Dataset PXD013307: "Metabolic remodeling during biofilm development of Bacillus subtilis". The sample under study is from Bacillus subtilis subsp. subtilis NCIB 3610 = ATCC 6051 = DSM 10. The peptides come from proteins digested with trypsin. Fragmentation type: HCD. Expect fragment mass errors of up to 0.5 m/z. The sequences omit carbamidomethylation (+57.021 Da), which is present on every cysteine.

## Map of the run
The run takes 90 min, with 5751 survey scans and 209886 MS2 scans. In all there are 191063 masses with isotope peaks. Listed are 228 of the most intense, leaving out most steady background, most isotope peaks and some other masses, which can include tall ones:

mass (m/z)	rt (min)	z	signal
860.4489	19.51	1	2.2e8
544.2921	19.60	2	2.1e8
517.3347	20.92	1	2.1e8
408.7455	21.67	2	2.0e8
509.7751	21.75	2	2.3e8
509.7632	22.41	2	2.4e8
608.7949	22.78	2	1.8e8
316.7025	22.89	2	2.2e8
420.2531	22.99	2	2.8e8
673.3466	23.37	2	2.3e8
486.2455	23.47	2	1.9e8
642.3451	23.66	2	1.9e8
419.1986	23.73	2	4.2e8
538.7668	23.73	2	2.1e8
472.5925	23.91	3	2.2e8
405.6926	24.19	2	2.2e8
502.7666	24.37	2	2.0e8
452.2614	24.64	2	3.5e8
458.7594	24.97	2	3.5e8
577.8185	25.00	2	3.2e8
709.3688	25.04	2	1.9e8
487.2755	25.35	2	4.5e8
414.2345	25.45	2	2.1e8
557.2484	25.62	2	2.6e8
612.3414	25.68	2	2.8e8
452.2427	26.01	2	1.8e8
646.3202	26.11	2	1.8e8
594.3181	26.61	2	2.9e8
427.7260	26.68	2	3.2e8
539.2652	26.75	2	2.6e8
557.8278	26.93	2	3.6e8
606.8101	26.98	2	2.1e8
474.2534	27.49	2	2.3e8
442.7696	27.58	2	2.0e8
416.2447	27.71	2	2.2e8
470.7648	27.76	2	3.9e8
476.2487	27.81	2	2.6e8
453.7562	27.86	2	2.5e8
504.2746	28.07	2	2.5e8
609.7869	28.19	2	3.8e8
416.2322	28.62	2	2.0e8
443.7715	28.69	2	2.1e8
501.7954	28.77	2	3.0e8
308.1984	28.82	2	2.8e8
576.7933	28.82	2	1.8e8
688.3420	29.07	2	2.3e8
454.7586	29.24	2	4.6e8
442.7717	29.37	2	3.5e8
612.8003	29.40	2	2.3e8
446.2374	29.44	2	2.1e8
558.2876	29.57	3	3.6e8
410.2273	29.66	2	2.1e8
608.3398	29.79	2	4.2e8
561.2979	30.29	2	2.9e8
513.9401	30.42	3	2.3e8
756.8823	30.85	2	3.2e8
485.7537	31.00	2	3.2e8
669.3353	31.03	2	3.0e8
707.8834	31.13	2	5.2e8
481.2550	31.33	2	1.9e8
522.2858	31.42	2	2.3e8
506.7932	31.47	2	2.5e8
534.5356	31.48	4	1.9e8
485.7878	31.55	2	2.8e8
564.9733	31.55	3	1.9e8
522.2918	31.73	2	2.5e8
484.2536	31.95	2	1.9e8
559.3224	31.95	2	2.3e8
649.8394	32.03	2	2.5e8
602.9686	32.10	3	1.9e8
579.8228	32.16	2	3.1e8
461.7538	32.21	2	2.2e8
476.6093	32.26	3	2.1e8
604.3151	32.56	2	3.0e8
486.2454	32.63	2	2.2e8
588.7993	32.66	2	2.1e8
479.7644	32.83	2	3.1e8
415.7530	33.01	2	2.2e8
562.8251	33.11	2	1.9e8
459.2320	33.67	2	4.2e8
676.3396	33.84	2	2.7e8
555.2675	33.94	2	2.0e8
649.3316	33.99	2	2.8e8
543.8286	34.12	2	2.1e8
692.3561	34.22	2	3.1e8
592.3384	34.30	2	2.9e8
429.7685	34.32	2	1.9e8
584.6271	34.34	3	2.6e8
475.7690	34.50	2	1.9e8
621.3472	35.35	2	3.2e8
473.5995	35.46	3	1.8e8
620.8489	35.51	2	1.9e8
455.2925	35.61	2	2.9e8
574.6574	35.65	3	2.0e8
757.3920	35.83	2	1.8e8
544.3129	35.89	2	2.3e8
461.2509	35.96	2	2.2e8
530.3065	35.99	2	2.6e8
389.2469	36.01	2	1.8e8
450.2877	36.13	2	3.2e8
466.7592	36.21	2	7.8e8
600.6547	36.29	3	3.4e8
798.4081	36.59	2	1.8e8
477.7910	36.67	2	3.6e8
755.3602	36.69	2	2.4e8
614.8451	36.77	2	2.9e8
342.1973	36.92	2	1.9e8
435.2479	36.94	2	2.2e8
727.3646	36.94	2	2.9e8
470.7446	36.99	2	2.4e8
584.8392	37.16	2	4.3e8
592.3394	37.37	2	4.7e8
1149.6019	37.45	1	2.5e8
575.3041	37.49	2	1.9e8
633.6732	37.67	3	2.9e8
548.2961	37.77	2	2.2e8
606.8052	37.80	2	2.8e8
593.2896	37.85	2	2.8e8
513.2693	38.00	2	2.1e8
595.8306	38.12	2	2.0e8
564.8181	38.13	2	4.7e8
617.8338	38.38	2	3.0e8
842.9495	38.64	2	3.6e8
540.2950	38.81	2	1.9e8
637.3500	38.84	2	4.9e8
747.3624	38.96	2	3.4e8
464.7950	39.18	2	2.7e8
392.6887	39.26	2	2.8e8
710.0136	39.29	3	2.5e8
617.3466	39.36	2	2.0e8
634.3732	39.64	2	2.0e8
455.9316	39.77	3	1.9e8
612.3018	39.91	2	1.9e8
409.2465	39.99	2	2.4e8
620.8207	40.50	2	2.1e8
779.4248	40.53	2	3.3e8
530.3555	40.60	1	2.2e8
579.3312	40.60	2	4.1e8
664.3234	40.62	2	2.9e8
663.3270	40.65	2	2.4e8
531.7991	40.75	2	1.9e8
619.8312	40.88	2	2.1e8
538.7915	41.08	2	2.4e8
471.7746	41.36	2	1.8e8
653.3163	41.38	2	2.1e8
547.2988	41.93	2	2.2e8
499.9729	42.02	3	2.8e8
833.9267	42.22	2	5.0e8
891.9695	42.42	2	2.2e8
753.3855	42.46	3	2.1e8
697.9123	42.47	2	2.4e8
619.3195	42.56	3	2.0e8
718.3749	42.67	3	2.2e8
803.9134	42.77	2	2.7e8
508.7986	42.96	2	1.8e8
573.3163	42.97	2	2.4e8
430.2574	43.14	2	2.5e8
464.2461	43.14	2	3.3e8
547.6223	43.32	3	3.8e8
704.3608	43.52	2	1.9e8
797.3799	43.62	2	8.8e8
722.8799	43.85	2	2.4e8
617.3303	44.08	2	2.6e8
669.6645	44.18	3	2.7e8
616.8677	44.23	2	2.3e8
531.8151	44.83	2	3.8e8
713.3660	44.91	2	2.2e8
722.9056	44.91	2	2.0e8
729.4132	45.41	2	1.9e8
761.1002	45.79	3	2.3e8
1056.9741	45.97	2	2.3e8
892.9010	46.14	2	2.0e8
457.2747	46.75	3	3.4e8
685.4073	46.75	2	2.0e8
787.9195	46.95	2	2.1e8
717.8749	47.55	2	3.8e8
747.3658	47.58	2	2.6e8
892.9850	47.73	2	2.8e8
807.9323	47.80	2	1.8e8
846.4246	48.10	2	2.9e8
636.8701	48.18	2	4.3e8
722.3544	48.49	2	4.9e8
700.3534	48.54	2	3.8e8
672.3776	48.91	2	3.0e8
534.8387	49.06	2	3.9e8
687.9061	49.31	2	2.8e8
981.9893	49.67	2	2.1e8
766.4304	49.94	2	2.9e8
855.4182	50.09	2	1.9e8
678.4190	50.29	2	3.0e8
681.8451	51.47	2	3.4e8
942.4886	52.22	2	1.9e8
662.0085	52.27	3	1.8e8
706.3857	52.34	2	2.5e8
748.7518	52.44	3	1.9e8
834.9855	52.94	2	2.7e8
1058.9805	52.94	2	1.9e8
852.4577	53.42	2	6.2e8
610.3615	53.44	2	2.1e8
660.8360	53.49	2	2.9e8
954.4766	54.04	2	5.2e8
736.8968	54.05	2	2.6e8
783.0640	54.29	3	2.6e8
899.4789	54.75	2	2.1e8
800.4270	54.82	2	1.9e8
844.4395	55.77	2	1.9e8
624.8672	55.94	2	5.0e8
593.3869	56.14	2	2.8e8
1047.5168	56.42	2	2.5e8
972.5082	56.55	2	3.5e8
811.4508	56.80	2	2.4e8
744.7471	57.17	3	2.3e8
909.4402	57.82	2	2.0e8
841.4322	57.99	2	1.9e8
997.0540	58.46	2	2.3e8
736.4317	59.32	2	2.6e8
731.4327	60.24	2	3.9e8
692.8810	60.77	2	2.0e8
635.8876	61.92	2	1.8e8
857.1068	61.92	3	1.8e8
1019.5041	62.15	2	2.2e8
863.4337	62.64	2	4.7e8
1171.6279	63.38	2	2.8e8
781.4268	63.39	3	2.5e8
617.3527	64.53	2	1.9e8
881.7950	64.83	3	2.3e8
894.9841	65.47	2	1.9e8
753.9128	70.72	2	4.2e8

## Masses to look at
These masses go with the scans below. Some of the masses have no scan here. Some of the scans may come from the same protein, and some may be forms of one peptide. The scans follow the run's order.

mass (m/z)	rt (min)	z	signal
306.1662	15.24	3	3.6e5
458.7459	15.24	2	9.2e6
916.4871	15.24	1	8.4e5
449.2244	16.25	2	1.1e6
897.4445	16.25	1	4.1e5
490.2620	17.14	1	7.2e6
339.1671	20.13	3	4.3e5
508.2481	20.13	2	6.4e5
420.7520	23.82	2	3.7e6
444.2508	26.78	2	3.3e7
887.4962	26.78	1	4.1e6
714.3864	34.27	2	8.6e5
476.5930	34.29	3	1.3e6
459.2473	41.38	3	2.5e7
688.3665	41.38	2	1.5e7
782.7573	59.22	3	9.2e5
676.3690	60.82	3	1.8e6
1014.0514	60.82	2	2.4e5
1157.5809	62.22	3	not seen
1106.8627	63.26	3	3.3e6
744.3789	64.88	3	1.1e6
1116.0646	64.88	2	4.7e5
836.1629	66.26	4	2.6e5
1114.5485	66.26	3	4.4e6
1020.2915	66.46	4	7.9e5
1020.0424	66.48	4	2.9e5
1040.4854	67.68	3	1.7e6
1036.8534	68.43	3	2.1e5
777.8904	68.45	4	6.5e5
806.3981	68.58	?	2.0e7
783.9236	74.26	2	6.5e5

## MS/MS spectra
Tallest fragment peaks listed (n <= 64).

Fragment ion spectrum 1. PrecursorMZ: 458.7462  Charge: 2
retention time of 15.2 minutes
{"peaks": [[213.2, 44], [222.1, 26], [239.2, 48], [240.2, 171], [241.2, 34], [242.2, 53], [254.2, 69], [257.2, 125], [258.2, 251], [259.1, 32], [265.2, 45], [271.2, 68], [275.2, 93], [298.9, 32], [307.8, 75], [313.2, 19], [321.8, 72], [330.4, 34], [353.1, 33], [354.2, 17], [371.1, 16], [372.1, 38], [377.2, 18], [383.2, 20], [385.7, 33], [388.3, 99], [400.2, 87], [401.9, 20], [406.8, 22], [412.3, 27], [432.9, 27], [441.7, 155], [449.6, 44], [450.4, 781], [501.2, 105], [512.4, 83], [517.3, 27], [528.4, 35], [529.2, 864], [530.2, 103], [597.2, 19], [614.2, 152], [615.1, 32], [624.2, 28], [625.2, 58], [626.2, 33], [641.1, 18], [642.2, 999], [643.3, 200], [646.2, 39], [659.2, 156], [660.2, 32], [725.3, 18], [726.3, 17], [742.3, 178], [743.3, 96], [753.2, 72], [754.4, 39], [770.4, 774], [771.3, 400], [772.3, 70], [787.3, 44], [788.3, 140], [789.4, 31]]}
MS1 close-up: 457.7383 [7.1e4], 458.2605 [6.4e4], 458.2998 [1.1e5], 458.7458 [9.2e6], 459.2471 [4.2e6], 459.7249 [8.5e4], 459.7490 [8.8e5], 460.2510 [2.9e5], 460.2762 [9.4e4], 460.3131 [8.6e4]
Peak annotations:
- 275.2: y2
- 388.3: y3
- 517.3: y4
- 271.2: b2
- 400.2: b3
- 529.2: b4
- 642.2: b5
- 770.4: b6
- 257.2: y2-H2O
- 258.2: y2-NH3
- 254.2: b2-NH3
- 383.2: b3-NH3
- 372.1: a3
- 530.2: b4 isotope
- 643.3: b5 isotope
- 771.3: b6 isotope
Call: NREELQK
Certainty: 99%
Lower-ranked matches: -
From: D-alanine--D-alanine ligase (ddl, P96612)

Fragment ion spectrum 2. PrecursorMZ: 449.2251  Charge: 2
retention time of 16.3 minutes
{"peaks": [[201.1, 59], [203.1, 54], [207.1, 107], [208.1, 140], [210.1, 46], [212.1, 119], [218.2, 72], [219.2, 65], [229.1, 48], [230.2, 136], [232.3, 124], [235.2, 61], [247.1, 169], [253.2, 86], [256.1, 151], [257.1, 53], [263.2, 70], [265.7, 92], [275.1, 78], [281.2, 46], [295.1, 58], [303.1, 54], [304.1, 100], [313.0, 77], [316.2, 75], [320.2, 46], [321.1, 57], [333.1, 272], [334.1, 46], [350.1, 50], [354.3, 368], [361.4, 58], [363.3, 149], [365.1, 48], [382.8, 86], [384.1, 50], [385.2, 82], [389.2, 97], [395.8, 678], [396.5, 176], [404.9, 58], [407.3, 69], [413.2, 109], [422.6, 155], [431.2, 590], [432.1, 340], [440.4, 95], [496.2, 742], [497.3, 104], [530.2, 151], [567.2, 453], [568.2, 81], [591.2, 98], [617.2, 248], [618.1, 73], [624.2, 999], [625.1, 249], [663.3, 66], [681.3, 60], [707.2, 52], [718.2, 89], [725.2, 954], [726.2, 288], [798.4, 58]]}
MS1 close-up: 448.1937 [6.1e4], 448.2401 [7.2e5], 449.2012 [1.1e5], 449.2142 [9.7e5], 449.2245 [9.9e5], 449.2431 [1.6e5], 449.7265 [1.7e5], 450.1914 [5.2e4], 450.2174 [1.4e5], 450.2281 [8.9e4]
Peak annotations:
- 333.1: y3
- 496.2: y4
- 567.2: y5
- 624.2: y6
- 725.2: y7
- 363.3: y7^2
- 316.2: y3-NH3
- 707.2: y7-H2O
- 256.1: b3-H2O
- 303.1: a4
- 440.4: precursor-H2O^2
- 497.3: y4 isotope
- 568.2: y5 isotope
- 625.1: y6 isotope
- 726.2: y7 isotope
Call: ATTGAYTGR
Certainty: 99%
Lower-ranked matches: -
From: Phosphoenolpyruvate carboxykinase (ATP) (pckA, P54418)

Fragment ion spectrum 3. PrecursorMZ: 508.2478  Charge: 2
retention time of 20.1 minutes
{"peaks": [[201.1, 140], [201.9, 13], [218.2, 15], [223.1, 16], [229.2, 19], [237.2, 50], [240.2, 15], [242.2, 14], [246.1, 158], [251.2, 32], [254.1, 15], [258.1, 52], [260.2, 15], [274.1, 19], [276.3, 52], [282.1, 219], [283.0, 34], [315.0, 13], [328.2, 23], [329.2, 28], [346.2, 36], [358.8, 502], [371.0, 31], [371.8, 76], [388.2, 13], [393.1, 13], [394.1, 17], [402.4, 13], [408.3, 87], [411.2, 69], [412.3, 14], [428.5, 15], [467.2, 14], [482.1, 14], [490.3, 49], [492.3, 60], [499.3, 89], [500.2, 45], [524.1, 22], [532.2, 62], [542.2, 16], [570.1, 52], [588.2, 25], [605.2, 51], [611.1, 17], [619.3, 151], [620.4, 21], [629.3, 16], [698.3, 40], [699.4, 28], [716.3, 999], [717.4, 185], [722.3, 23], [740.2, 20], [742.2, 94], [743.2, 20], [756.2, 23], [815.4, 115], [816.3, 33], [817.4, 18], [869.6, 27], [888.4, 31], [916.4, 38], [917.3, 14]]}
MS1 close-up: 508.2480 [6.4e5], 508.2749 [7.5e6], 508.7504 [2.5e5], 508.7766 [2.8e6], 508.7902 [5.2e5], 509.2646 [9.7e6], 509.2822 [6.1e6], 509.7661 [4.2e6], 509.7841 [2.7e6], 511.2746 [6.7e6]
Peak annotations:
- 276.3: y2
- 492.3: y4
- 605.2: y5
- 742.2: y6
- 371.8: y6^2
- 411.2: b3
- 524.1: b4
- 869.6: b7
- 258.1: y2-H2O
- 722.3: b6-H2O
- 246.1: a2
- 499.3: precursor-H2O^2
- 412.3: b3 isotope
- 743.2: y6 isotope
Call: CIHLSEEK
Certainty: 99%
Lower-ranked matches: -
From: Phosphoenolpyruvate carboxykinase (ATP) (pckA, P54418)

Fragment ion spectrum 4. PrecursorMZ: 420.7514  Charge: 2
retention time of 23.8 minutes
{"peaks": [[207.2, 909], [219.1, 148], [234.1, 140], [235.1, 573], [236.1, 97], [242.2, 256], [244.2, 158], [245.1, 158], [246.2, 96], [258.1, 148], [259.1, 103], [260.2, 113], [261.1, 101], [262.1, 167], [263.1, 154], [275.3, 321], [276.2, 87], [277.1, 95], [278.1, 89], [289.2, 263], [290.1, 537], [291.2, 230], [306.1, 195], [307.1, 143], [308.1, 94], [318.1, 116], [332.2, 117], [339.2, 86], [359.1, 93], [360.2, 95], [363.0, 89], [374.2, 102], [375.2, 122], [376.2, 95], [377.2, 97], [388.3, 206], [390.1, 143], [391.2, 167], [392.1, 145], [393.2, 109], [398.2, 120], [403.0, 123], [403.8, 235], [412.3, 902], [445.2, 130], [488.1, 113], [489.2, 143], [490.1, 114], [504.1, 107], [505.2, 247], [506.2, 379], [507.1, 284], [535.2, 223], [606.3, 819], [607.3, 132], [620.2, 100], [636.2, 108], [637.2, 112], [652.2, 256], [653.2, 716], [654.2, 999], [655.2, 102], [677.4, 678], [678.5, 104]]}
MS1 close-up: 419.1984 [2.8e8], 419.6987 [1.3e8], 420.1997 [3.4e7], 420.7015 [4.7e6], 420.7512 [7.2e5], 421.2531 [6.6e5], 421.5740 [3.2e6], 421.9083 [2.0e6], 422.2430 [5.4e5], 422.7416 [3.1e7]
Peak annotations:
- 275.3: y2
- 388.3: y3
- 535.2: y4
- 606.3: y5
- 677.4: y6
- 235.1: b2
- 306.1: b3
- 207.2: a2
- 607.3: y5 isotope
- 678.5: y6 isotope
Call: YAAFLKK
Certainty: 95%
Lower-ranked matches: -
From: D-alanine--D-alanine ligase (ddl, P96612)

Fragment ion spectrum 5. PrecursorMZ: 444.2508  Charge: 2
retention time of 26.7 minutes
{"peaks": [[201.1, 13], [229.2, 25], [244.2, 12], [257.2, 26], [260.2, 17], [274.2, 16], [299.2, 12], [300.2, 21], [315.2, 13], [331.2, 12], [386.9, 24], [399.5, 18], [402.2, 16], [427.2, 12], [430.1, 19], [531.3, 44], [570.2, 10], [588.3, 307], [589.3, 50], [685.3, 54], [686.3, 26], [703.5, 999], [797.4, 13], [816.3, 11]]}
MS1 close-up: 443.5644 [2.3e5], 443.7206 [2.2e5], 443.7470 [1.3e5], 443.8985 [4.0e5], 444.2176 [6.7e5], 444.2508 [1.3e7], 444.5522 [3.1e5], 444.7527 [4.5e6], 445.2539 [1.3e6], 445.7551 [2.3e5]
Peak annotations:
- 531.3: y5
- 588.3: y6
- 703.5: y7
- 300.2: b3
- 589.3: y6 isotope
Call: AIDGSGLVR
Certainty: 99%
Lower-ranked matches: -
From: D-alanine--D-alanine ligase (ddl, P96612)

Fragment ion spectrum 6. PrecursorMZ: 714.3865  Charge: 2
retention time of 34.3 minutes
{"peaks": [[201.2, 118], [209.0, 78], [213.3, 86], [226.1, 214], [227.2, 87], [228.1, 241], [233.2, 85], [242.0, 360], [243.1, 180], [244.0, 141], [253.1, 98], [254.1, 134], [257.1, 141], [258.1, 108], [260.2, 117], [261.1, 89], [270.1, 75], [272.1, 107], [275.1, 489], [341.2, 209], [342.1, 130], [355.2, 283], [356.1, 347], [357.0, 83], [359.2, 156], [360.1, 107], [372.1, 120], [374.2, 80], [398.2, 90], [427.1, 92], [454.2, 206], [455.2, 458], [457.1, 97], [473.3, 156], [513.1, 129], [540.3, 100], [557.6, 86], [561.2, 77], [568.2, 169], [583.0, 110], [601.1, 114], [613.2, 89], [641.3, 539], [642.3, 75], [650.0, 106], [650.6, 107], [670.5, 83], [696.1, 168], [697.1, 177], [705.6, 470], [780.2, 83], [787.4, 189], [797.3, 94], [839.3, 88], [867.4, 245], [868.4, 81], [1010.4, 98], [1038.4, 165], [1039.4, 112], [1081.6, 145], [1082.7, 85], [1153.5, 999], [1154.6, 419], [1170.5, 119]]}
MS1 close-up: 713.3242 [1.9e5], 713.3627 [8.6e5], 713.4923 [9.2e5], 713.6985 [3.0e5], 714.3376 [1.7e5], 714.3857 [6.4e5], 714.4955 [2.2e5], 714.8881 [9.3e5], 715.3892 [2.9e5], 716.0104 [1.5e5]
Peak annotations:
- 275.1: y2
- 561.2: y5
- 787.4: y7
- 372.1: b3
- 641.3: b5
- 867.4: b7
- 1038.4: b9
- 1153.5: b10
- 257.1: y2-H2O
- 705.6: precursor-H2O^2
- 642.3: b5 isotope
- 868.4: b7 isotope
- 1039.4: b9 isotope
- 1154.6: b10 isotope
Call: [Gln->pyro-Glu]-QLFIRPEGNDKK
Certainty: 90%
Lower-ranked matches: -
From: Phosphoenolpyruvate carboxykinase (ATP) (pckA, P54418)

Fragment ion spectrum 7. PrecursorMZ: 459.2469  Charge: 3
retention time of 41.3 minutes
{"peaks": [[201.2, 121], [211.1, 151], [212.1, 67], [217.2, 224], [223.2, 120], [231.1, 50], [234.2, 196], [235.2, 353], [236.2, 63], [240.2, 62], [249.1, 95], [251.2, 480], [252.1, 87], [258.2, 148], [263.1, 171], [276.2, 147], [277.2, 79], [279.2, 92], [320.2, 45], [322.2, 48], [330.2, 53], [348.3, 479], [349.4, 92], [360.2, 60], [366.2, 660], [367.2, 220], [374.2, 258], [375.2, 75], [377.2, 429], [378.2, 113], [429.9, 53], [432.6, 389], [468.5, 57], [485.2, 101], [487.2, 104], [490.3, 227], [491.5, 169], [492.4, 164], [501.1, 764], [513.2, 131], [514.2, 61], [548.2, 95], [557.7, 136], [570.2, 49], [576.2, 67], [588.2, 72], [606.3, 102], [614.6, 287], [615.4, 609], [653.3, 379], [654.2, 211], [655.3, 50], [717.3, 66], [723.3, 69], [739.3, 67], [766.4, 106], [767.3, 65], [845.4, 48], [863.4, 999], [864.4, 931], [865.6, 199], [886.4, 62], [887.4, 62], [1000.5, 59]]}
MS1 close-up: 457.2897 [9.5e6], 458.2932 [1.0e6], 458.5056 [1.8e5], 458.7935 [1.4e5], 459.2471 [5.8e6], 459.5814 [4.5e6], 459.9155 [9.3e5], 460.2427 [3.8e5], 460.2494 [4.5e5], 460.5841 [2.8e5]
Peak annotations:
- 276.2: y2
- 377.2: y3
- 490.3: y4
- 653.3: y5
- 766.4: y6
- 863.4: y7
- 432.6: y7^2
- 1000.5: y8
- 501.1: y8^2
- 557.7: y9^2
- 263.1: b2
- 513.2: b4
- 723.3: b6
- 886.4: b7
- 258.2: y2-H2O
- 360.2: y3-NH3
- 235.2: a2
- 485.2: a4
- 378.2: y3 isotope
- 514.2: b4 isotope
- 654.2: y5 isotope
- 767.3: y6 isotope
Call: FDIHPIYITEK
Certainty: 99%
Lower-ranked matches: -
From: D-alanine--D-alanine ligase (ddl, P96612)

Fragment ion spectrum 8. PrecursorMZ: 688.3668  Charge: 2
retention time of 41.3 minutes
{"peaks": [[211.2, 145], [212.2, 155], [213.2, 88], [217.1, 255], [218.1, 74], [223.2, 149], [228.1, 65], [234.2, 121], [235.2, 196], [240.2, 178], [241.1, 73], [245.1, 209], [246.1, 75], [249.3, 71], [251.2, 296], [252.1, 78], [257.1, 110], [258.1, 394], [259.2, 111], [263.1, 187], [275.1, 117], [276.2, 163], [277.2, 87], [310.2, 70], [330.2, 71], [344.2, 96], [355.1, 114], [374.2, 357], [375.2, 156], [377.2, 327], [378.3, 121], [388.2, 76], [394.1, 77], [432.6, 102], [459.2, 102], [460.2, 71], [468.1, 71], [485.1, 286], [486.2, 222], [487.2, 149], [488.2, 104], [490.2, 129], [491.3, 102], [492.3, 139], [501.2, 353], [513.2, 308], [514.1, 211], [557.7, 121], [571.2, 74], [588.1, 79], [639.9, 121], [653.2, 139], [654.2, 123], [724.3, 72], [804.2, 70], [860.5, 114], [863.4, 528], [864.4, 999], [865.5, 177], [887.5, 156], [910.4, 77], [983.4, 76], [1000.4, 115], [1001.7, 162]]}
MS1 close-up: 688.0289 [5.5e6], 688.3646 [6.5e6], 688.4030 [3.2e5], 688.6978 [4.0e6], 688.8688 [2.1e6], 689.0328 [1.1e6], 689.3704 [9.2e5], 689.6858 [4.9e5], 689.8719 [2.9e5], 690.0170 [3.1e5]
Same neutral mass as scan 7, at another charge and at about the same time. Shared peaks include scan 7's b4, y2, y3, y4, y7, y7^2, y8 and y8^2.
Peak annotations:
- 276.2: y2
- 377.2: y3
- 490.2: y4
- 863.4: y7
- 432.6: y7^2
- 1000.4: y8
- 501.2: y8^2
- 263.1: b2
- 513.2: b4
- 245.1: b2-H2O
- 235.2: a2
- 378.3: y3 isotope
Call: FDIHPIYITEK
Certainty: 99%
Lower-ranked matches: -
From: D-alanine--D-alanine ligase (ddl, P96612)

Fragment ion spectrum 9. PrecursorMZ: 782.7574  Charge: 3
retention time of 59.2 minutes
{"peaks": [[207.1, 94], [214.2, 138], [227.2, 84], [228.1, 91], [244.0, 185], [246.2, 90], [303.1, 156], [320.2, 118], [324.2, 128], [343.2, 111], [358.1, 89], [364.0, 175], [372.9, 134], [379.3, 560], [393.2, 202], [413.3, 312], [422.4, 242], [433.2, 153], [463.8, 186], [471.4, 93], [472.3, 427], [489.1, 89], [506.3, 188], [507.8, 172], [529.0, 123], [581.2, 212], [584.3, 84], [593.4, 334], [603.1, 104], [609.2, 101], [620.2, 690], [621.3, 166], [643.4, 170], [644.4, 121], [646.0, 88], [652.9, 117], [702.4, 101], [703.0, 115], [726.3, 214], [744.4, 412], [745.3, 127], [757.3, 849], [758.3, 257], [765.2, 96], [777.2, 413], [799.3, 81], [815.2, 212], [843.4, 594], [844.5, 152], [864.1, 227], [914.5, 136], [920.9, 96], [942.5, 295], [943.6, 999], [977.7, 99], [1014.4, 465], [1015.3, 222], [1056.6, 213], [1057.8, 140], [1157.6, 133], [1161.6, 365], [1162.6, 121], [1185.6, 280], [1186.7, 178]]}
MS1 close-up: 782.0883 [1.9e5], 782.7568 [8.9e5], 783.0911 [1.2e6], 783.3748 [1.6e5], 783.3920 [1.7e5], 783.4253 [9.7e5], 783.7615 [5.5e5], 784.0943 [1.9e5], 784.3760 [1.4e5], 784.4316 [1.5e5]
Peak annotations:
- 246.2: y2
- 393.2: y3
- 506.3: y4
- 620.2: y5
- 757.3: y6
- 379.3: y6^2
- 1014.4: y8
- 507.8: y8^2
- 1161.6: y9
- 581.2: y9^2
- 646.0: y10^2
- 703.0: y11^2
- 320.2: b2
- 433.2: b3
- 643.4: b5
- 744.4: b6
- 372.9: b6^2
- 843.4: b7
- 422.4: b7^2
- 942.5: b8
- 1056.6: b9
- 529.0: b9^2
- 1185.6: b10
- 593.4: b10^2
- 702.4: b12^2
- 864.1: b14^2
- 920.9: b15^2
- 977.7: b16^2
- 726.3: b6-H2O
- 584.3: b10-H2O^2
- 914.5: a8
- 472.3: y7^2 or b8^2
- 621.3: y5 isotope
- 745.3: b6 isotope
- 758.3: y6 isotope
- 844.5: b7 isotope
- 1015.3: y8 isotope
- 1057.8: b9 isotope
- 1162.6: y9 isotope
- 1186.7: b10 isotope
Call: YRLPITVVNEFAWHNLFAR
Certainty: 99%
Lower-ranked matches: -
From: Phosphoenolpyruvate carboxykinase (ATP) (pckA, P54418)

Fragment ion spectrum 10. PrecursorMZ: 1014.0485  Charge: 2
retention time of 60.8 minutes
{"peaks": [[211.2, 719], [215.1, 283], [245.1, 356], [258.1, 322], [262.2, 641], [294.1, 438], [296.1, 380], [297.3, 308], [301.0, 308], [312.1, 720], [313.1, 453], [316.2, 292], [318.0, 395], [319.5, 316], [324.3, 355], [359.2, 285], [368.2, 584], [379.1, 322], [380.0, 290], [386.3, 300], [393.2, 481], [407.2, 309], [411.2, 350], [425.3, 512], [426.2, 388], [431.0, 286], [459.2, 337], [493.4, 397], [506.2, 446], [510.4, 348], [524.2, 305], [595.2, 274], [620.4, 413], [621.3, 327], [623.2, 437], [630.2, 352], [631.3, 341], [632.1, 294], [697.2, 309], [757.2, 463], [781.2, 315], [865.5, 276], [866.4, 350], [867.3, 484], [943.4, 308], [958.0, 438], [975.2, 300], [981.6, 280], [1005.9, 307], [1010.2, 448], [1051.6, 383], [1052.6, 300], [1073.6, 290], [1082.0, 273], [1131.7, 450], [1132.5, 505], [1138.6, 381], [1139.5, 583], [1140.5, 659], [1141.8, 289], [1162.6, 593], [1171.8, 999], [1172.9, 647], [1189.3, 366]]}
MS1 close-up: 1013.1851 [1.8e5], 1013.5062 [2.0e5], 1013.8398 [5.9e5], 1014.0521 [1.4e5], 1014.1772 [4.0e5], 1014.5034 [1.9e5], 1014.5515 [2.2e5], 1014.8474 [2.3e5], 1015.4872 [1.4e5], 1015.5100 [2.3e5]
Compared with scan 9, the neutral mass is about 319.17 Da lighter. Shared peaks include that scan's y3, y4, y5 and y6. Shifted by that mass: that scan's b5 to 324.3 (b3 here), b6 to 425.3 (b4 here), b7 to 524.2 (b5 here), b10 to 866.4 (b8 here).
Peak annotations:
- 393.2: y3
- 506.2: y4
- 620.4: y5
- 757.2: y6
- 943.4: y7
- 211.2: b2
- 324.3: b3
- 425.3: b4
- 524.2: b5
- 866.4: b8
- 407.2: b4-H2O
- 296.1: a3
Call: LPITVVNEFAWHNLFAR
Certainty: 99%
Lower-ranked matches: -
From: Phosphoenolpyruvate carboxykinase (ATP) (pckA, P54418)

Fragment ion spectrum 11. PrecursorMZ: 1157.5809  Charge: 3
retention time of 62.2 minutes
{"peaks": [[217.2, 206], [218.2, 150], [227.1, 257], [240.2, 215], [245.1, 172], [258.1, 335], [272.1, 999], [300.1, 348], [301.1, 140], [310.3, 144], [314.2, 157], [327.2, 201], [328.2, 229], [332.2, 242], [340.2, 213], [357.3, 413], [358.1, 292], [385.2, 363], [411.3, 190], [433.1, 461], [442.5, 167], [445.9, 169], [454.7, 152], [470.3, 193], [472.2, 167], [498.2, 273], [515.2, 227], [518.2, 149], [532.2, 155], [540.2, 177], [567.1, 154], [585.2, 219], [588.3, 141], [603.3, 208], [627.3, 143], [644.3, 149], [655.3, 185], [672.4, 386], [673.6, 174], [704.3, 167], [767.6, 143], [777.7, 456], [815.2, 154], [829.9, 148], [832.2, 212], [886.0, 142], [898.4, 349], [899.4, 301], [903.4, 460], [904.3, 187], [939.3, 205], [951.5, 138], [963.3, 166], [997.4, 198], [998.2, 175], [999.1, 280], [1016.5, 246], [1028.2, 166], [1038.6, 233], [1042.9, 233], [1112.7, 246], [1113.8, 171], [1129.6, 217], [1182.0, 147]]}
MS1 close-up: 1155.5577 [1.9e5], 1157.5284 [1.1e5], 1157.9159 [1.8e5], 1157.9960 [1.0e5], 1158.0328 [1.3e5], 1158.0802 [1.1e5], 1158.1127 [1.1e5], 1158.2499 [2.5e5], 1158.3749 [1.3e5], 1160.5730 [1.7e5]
Peak annotations:
- 332.2: y3
- 470.3: y8^2
- 1038.6: y9
- 777.7: y14^2
- 1028.2: y19^2
- 1182.0: y21^2
- 1042.9: y28^3
- 258.1: b3
- 672.4: b7
- 1112.7: b21^2
- 314.2: y3-H2O
- 240.2: b3-H2O
- 327.2: b4-H2O
- 673.6: b7 isotope
Call: GVTSPETTFSTCFGSPFLPLPAHVYAEMLGKK selected as M+1
Certainty: 90%
Lower-ranked matches: -
From: Phosphoenolpyruvate carboxykinase (ATP) (pckA, P54418)

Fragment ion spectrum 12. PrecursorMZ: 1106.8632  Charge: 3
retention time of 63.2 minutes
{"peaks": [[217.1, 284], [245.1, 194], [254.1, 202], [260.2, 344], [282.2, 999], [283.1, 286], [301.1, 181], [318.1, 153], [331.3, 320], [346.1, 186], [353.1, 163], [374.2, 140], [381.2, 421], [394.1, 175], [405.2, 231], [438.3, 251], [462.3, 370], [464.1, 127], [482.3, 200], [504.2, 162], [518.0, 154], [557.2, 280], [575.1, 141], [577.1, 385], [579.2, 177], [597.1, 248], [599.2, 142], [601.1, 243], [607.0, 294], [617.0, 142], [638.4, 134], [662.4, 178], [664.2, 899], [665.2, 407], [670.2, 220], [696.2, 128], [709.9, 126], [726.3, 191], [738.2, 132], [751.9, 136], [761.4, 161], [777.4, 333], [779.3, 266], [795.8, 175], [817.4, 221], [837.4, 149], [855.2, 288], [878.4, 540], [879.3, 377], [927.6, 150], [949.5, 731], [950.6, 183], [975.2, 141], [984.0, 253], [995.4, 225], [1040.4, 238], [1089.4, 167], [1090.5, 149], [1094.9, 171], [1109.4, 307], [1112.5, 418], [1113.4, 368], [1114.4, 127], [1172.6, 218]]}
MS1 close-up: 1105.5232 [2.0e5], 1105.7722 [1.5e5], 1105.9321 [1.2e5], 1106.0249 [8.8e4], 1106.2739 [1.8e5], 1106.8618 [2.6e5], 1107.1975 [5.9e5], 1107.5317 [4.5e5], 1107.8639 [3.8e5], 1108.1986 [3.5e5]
Peak annotations:
- 260.2: y2
- 331.3: y3
- 462.3: y4
- 577.1: y5
- 777.4: y7
- 878.4: y8
- 949.5: y9
- 1112.5: y10
- 984.0: y18^2
- 1040.4: y19^2
- 779.3: b7
- 995.4: b9
- 817.4: b15^2
- 346.1: b3-NH3
- 664.2: y6 or b6
- 975.2: b18^2 or y18-H2O^2
- 879.3: y8 isotope
- 950.6: y9 isotope
- 1113.4: y10 isotope
Call: AKYEDGDTDLMIPAIVTDEEYATISDMAIK
Certainty: 99%
Lower-ranked matches: -
From: D-alanine--D-alanine ligase (ddl, P96612)

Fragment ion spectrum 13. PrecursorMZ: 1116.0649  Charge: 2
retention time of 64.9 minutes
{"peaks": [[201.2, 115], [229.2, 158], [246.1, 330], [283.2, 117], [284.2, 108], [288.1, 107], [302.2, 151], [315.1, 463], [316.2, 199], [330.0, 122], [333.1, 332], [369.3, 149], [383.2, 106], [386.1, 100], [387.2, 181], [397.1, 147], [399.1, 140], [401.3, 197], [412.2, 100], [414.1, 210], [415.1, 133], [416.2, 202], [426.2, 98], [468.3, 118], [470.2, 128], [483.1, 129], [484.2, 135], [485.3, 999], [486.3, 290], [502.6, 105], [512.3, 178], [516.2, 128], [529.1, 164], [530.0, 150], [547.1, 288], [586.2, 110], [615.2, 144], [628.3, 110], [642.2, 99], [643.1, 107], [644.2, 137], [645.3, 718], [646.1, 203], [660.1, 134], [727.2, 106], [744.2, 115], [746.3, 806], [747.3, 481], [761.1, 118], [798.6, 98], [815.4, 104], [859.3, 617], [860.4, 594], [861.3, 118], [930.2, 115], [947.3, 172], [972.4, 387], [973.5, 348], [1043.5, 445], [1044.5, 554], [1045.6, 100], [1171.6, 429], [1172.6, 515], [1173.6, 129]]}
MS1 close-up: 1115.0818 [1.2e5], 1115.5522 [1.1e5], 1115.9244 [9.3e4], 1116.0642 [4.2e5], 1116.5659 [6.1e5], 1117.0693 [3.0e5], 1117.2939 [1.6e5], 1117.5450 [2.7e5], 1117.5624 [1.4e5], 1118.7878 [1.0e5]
Peak annotations:
- 485.3: y4
- 645.3: y5
- 746.3: y6
- 859.3: y7
- 972.4: y8
- 1043.5: y9
- 1171.6: y10
- 246.1: b2
- 333.1: b3
- 547.1: b5
- 660.1: b6
- 947.3: b9
- 628.3: y5-NH3
- 315.1: b3-H2O
- 414.1: b4-H2O
- 529.1: b5-H2O
- 642.2: b6-H2O
- 744.2: b7-NH3
- 815.4: b8-NH3
- 643.1: b6-NH3 or y11^2
- 486.3: y4 isotope
- 646.1: y5 isotope
- 747.3: y6 isotope
Call: MNSVDLTADLQALLTCPNVR
Certainty: 99%
Lower-ranked matches: -
From: Phosphoenolpyruvate carboxykinase (ATP) (pckA, P54418)

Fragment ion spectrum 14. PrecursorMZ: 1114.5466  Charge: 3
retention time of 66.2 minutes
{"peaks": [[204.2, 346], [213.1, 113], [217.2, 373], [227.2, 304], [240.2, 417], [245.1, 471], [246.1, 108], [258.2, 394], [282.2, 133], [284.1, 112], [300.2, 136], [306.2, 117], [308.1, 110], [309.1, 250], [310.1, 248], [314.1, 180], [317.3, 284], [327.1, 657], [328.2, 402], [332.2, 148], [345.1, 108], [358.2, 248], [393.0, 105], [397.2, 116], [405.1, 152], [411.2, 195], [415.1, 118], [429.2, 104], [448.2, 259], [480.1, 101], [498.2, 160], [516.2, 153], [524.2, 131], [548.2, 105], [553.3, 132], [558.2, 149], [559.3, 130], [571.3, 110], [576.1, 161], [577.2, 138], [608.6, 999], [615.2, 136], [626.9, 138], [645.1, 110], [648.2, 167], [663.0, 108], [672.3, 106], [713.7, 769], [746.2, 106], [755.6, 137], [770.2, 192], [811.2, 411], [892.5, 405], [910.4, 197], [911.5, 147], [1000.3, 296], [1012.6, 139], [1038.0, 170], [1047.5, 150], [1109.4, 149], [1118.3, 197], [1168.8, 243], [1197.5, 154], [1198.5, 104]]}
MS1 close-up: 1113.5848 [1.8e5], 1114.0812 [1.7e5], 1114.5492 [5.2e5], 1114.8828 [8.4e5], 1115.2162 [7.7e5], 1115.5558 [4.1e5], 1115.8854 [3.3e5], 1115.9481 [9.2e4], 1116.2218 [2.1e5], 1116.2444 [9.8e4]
Peak annotations:
- 204.2: y2
- 317.3: y3
- 448.2: y4
- 648.2: y6
- 811.2: y7
- 910.4: y8
- 1047.5: y9
- 524.2: y9^2
- 608.6: y11^2
- 713.7: y13^2
- 770.2: y14^2
- 1038.0: y19^2
- 258.2: b3
- 345.1: b4
- 571.3: b6
- 672.3: b7
- 300.2: y3-NH3
- 1197.5: y11-H2O
- 327.1: b4-H2O
- 553.3: b6-H2O
- 911.5: y8 isotope
- 1198.5: y11-H2O isotope
Call: GVTSPETTFSTCFGSPFLPLPAHVYAEMLGK
Certainty: 99%
Lower-ranked matches: -
From: Phosphoenolpyruvate carboxykinase (ATP) (pckA, P54418)

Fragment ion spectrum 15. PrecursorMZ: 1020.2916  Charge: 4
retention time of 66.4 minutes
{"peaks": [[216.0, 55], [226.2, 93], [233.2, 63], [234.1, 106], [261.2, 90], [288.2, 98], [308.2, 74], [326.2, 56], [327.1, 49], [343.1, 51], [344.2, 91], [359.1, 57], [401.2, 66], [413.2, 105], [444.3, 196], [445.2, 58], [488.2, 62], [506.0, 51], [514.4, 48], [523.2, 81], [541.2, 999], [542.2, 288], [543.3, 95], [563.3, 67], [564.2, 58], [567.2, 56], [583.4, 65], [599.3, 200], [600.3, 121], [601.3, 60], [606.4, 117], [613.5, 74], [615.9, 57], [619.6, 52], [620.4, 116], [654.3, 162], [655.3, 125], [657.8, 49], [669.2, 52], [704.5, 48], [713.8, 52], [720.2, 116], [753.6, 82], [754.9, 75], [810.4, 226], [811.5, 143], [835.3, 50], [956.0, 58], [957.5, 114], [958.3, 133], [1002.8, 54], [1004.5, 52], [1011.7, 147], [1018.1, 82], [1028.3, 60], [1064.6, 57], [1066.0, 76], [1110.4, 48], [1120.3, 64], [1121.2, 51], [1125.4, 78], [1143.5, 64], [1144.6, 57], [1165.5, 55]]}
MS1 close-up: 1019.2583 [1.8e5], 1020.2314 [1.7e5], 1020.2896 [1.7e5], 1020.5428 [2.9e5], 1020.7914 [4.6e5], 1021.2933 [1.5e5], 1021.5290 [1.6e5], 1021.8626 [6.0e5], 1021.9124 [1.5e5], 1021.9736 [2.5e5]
Peak annotations:
- 234.1: y2
- 444.3: y4
- 541.2: y5
- 654.3: y6
- 753.6: y7
- 810.4: y8
- 957.5: y9
- 1143.5: y11
- 1125.4: b10
- 720.2: b13^2
- 1018.1: b19^2
- 523.2: y5-H2O
- 288.2: b3-H2O
- 445.2: y4 isotope
- 542.2: y5 isotope
- 811.5: y8 isotope
- 1144.6: y11 isotope
Call: AAYPIHMINNIVTPSM[Oxidation]AGHPSAIVFLTADAFGVLPPISK selected as M+1
Certainty: 85%
Lower-ranked matches: AAYPIHMIDNIVTPSM[Oxidation]AGHPSAIVFLTADAFGVLPPISK (confidence 5%)
From: Phosphoenolpyruvate carboxykinase (ATP) (pckA, P54418)

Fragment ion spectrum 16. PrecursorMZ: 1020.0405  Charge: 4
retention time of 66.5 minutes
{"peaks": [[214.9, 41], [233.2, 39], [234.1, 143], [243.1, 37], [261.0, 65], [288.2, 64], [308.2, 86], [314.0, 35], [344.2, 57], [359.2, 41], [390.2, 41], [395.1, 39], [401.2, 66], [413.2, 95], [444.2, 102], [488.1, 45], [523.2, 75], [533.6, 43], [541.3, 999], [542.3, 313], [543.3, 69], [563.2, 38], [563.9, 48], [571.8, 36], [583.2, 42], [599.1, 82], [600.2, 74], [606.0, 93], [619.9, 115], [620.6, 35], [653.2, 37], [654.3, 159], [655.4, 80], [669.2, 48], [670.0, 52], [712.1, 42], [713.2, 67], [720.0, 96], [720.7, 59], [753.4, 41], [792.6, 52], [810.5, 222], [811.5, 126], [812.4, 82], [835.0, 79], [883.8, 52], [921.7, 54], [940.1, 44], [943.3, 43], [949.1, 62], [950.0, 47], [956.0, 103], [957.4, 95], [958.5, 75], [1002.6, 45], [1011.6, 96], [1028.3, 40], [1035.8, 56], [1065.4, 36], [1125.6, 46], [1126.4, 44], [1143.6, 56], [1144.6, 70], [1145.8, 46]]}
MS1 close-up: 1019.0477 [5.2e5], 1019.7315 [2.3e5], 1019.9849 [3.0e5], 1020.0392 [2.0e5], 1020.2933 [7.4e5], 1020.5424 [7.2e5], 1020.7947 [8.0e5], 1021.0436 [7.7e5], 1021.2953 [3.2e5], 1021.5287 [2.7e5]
Peak annotations:
- 234.1: y2
- 444.2: y4
- 541.3: y5
- 654.3: y6
- 753.4: y7
- 810.5: y8
- 957.4: y9
- 1143.6: y11
- 619.9: b11^2
- 720.0: b13^2
- 288.2: b3-H2O
- 542.3: y5 isotope
- 655.4: y6 isotope
- 811.5: y8 isotope
Call: AAYPIHMINNIVTPSM[Oxidation]AGHPSAIVFLTADAFGVLPPISK
Certainty: 98%
Lower-ranked matches: -
From: Phosphoenolpyruvate carboxykinase (ATP) (pckA, P54418)

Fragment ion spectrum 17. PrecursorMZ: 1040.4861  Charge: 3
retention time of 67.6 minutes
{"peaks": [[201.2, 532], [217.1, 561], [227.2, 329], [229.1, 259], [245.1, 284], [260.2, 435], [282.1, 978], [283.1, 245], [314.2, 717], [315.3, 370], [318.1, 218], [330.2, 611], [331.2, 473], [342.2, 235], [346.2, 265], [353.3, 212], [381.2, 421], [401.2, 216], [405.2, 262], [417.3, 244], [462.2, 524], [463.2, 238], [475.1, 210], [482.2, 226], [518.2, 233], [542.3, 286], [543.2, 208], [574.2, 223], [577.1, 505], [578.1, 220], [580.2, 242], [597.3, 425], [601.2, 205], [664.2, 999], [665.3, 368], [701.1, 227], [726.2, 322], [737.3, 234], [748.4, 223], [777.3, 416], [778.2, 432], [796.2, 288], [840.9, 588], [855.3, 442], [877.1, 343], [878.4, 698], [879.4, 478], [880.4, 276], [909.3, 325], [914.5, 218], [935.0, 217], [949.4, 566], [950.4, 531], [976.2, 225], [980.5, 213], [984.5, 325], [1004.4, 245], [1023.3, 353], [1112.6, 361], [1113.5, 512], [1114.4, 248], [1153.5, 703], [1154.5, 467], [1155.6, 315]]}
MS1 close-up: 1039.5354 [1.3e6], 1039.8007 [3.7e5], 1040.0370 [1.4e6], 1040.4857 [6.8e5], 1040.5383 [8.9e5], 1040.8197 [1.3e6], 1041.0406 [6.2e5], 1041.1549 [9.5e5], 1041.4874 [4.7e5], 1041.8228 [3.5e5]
Against scan 12, the neutral mass is about 199.13 Da lighter. Recurring here: that scan's y2, y3, y4, y5, y7, y8, y9 and y10. Shifted by that mass: that scan's b7 to 580.2 (b5 here), b9 to 796.2 (b7 here).
Peak annotations:
- 260.2: y2
- 331.2: y3
- 462.2: y4
- 577.1: y5
- 664.2: y6
- 777.3: y7
- 878.4: y8
- 949.4: y9
- 475.1: y9^2
- 1112.6: y10
- 580.2: b5
- 796.2: b7
- 909.3: b8
- 1153.5: b10
- 1004.4: b18^2
- 578.1: y5 isotope
- 665.3: y6 isotope
- 879.4: y8 isotope
- 1154.5: b10 isotope
Call: YEDGDTDLMIPAIVTDEEYATISDMAIK
Certainty: 99%
Lower-ranked matches: -
From: D-alanine--D-alanine ligase (ddl, P96612)

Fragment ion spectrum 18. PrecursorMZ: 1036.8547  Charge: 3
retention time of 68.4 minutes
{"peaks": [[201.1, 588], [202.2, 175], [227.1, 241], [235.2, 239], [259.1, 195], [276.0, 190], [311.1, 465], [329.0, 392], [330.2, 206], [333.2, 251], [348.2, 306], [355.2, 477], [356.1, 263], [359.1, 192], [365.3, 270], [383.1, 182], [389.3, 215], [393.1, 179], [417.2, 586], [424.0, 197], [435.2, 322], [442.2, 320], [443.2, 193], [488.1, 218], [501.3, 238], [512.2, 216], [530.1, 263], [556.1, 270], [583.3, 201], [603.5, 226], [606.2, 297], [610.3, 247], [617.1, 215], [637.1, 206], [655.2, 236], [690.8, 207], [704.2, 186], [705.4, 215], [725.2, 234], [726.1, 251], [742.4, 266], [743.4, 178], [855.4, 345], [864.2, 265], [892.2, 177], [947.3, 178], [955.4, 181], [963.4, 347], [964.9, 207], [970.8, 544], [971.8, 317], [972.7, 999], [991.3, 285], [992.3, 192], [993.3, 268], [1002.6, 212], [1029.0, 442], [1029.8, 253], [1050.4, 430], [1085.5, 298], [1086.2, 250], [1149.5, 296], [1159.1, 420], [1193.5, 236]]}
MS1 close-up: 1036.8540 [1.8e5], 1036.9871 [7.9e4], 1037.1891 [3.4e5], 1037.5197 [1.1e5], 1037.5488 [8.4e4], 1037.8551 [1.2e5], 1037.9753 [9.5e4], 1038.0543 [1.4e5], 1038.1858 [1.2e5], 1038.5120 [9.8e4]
Peak annotations:
- 276.0: y2
- 333.2: y3
- 704.2: y7
- 864.2: y8
- 501.3: y9^2
- 1085.5: y19^2
- 892.2: y23^3
- 201.1: b2
- 348.2: b3
- 435.2: b4
- 855.4: b22^3
- 259.1: y2-NH3
- 417.2: b4-H2O
- 1149.5: b10-NH3 or y20-H2O^2
Call: SIFSIMNFLLPERDILSMHCSANVGEK
Certainty: 90%
Lower-ranked matches: -
From: Phosphoenolpyruvate carboxykinase (ATP) (pckA, P54418)

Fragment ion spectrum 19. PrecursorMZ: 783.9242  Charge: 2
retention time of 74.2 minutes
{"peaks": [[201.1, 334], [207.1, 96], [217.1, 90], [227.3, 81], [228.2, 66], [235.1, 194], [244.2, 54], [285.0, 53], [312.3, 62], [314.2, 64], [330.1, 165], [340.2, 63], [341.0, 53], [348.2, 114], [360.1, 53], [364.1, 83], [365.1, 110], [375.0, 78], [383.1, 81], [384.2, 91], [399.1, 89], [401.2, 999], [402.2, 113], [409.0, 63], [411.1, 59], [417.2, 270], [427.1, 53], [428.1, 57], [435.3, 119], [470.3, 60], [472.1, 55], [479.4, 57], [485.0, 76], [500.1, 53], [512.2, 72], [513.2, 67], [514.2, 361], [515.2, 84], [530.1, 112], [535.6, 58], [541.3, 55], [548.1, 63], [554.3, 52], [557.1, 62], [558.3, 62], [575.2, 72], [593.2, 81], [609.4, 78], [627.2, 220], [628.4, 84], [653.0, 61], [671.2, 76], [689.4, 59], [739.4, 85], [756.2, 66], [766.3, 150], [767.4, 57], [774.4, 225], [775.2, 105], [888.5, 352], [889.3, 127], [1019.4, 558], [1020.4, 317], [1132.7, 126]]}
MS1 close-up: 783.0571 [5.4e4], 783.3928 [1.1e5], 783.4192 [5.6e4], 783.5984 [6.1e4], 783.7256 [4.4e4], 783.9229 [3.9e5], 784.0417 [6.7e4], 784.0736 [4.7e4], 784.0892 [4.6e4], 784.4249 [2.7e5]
Relative to scan 18, this peptide measures about 1541.71 Da lighter. Shared peaks include scan 18's b2, b3 and b4.
Peak annotations:
- 401.2: y3
- 514.2: y4
- 627.2: y5
- 774.4: y6
- 888.5: y7
- 1019.4: y8
- 1132.7: y9
- 201.1: b2
- 348.2: b3
- 435.3: b4
- 383.1: y3-H2O
- 384.2: y3-NH3
- 609.4: y5-H2O
- 330.1: b3-H2O
- 417.2: b4-H2O
- 402.2: y3 isotope
- 515.2: y4 isotope
- 628.4: y5 isotope
- 775.2: y6 isotope
- 889.3: y7 isotope
- 1020.4: y8 isotope
Call: SIFSIMNFLLPER
Certainty: 99%
Lower-ranked matches: -
From: Phosphoenolpyruvate carboxykinase (ATP) (pckA, P54418)

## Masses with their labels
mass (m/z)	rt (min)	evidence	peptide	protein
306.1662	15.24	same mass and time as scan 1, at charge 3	NREELQK	ddl
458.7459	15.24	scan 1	NREELQK	ddl
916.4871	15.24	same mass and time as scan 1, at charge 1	NREELQK	ddl
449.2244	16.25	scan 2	ATTGAYTGR	pckA
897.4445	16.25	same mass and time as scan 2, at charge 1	ATTGAYTGR	pckA
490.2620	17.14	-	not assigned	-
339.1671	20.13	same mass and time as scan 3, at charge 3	CIHLSEEK	pckA
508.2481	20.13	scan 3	CIHLSEEK	pckA
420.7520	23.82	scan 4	YAAFLKK	ddl
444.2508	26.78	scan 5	AIDGSGLVR	ddl
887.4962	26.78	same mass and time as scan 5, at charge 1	AIDGSGLVR	ddl
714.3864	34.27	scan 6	[Gln->pyro-Glu]-QLFIRPEGNDKK	pckA
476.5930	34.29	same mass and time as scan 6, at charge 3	[Gln->pyro-Glu]-QLFIRPEGNDKK	pckA
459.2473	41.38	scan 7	FDIHPIYITEK	ddl
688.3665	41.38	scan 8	FDIHPIYITEK	ddl
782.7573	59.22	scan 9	YRLPITVVNEFAWHNLFAR	pckA
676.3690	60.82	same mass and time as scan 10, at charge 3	LPITVVNEFAWHNLFAR	pckA
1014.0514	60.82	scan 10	LPITVVNEFAWHNLFAR	pckA
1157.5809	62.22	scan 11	GVTSPETTFSTCFGSPFLPLPAHVYAEMLGKK selected as M+1	pckA
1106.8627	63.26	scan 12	AKYEDGDTDLMIPAIVTDEEYATISDMAIK	ddl
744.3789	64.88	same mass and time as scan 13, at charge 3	MNSVDLTADLQALLTCPNVR	pckA
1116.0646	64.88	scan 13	MNSVDLTADLQALLTCPNVR	pckA
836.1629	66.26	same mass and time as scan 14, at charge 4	GVTSPETTFSTCFGSPFLPLPAHVYAEMLGK	pckA
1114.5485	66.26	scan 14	GVTSPETTFSTCFGSPFLPLPAHVYAEMLGK	pckA
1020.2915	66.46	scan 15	AAYPIHMINNIVTPSM[Oxidation]AGHPSAIVFLTADAFGVLPPISK selected as M+1	pckA
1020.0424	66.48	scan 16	AAYPIHMINNIVTPSM[Oxidation]AGHPSAIVFLTADAFGVLPPISK	pckA
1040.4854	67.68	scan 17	YEDGDTDLMIPAIVTDEEYATISDMAIK	ddl
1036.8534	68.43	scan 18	SIFSIMNFLLPERDILSMHCSANVGEK	pckA
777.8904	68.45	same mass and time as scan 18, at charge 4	SIFSIMNFLLPERDILSMHCSANVGEK	pckA
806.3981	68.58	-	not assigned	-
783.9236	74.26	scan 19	SIFSIMNFLLPER	pckA

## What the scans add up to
- Scans 1, 4, 5, 7, 8, 12 and 17: 6 peptides of D-alanine--D-alanine ligase (ddl, P96612). These scans cover residues 28-38, 146-152, 191-197, 249-278 and 282-290 of its 354 residues.
- Scans 2, 3, 6, 9, 10, 11, 13, 14, 15, 16, 18 and 19: 11 peptides of Phosphoenolpyruvate carboxykinase (ATP) (pckA, P54418). These scans cover residues 1-20, 48-56, 117-147, 199-225, 274-281, 320-358 and 382-413 of its 527 residues.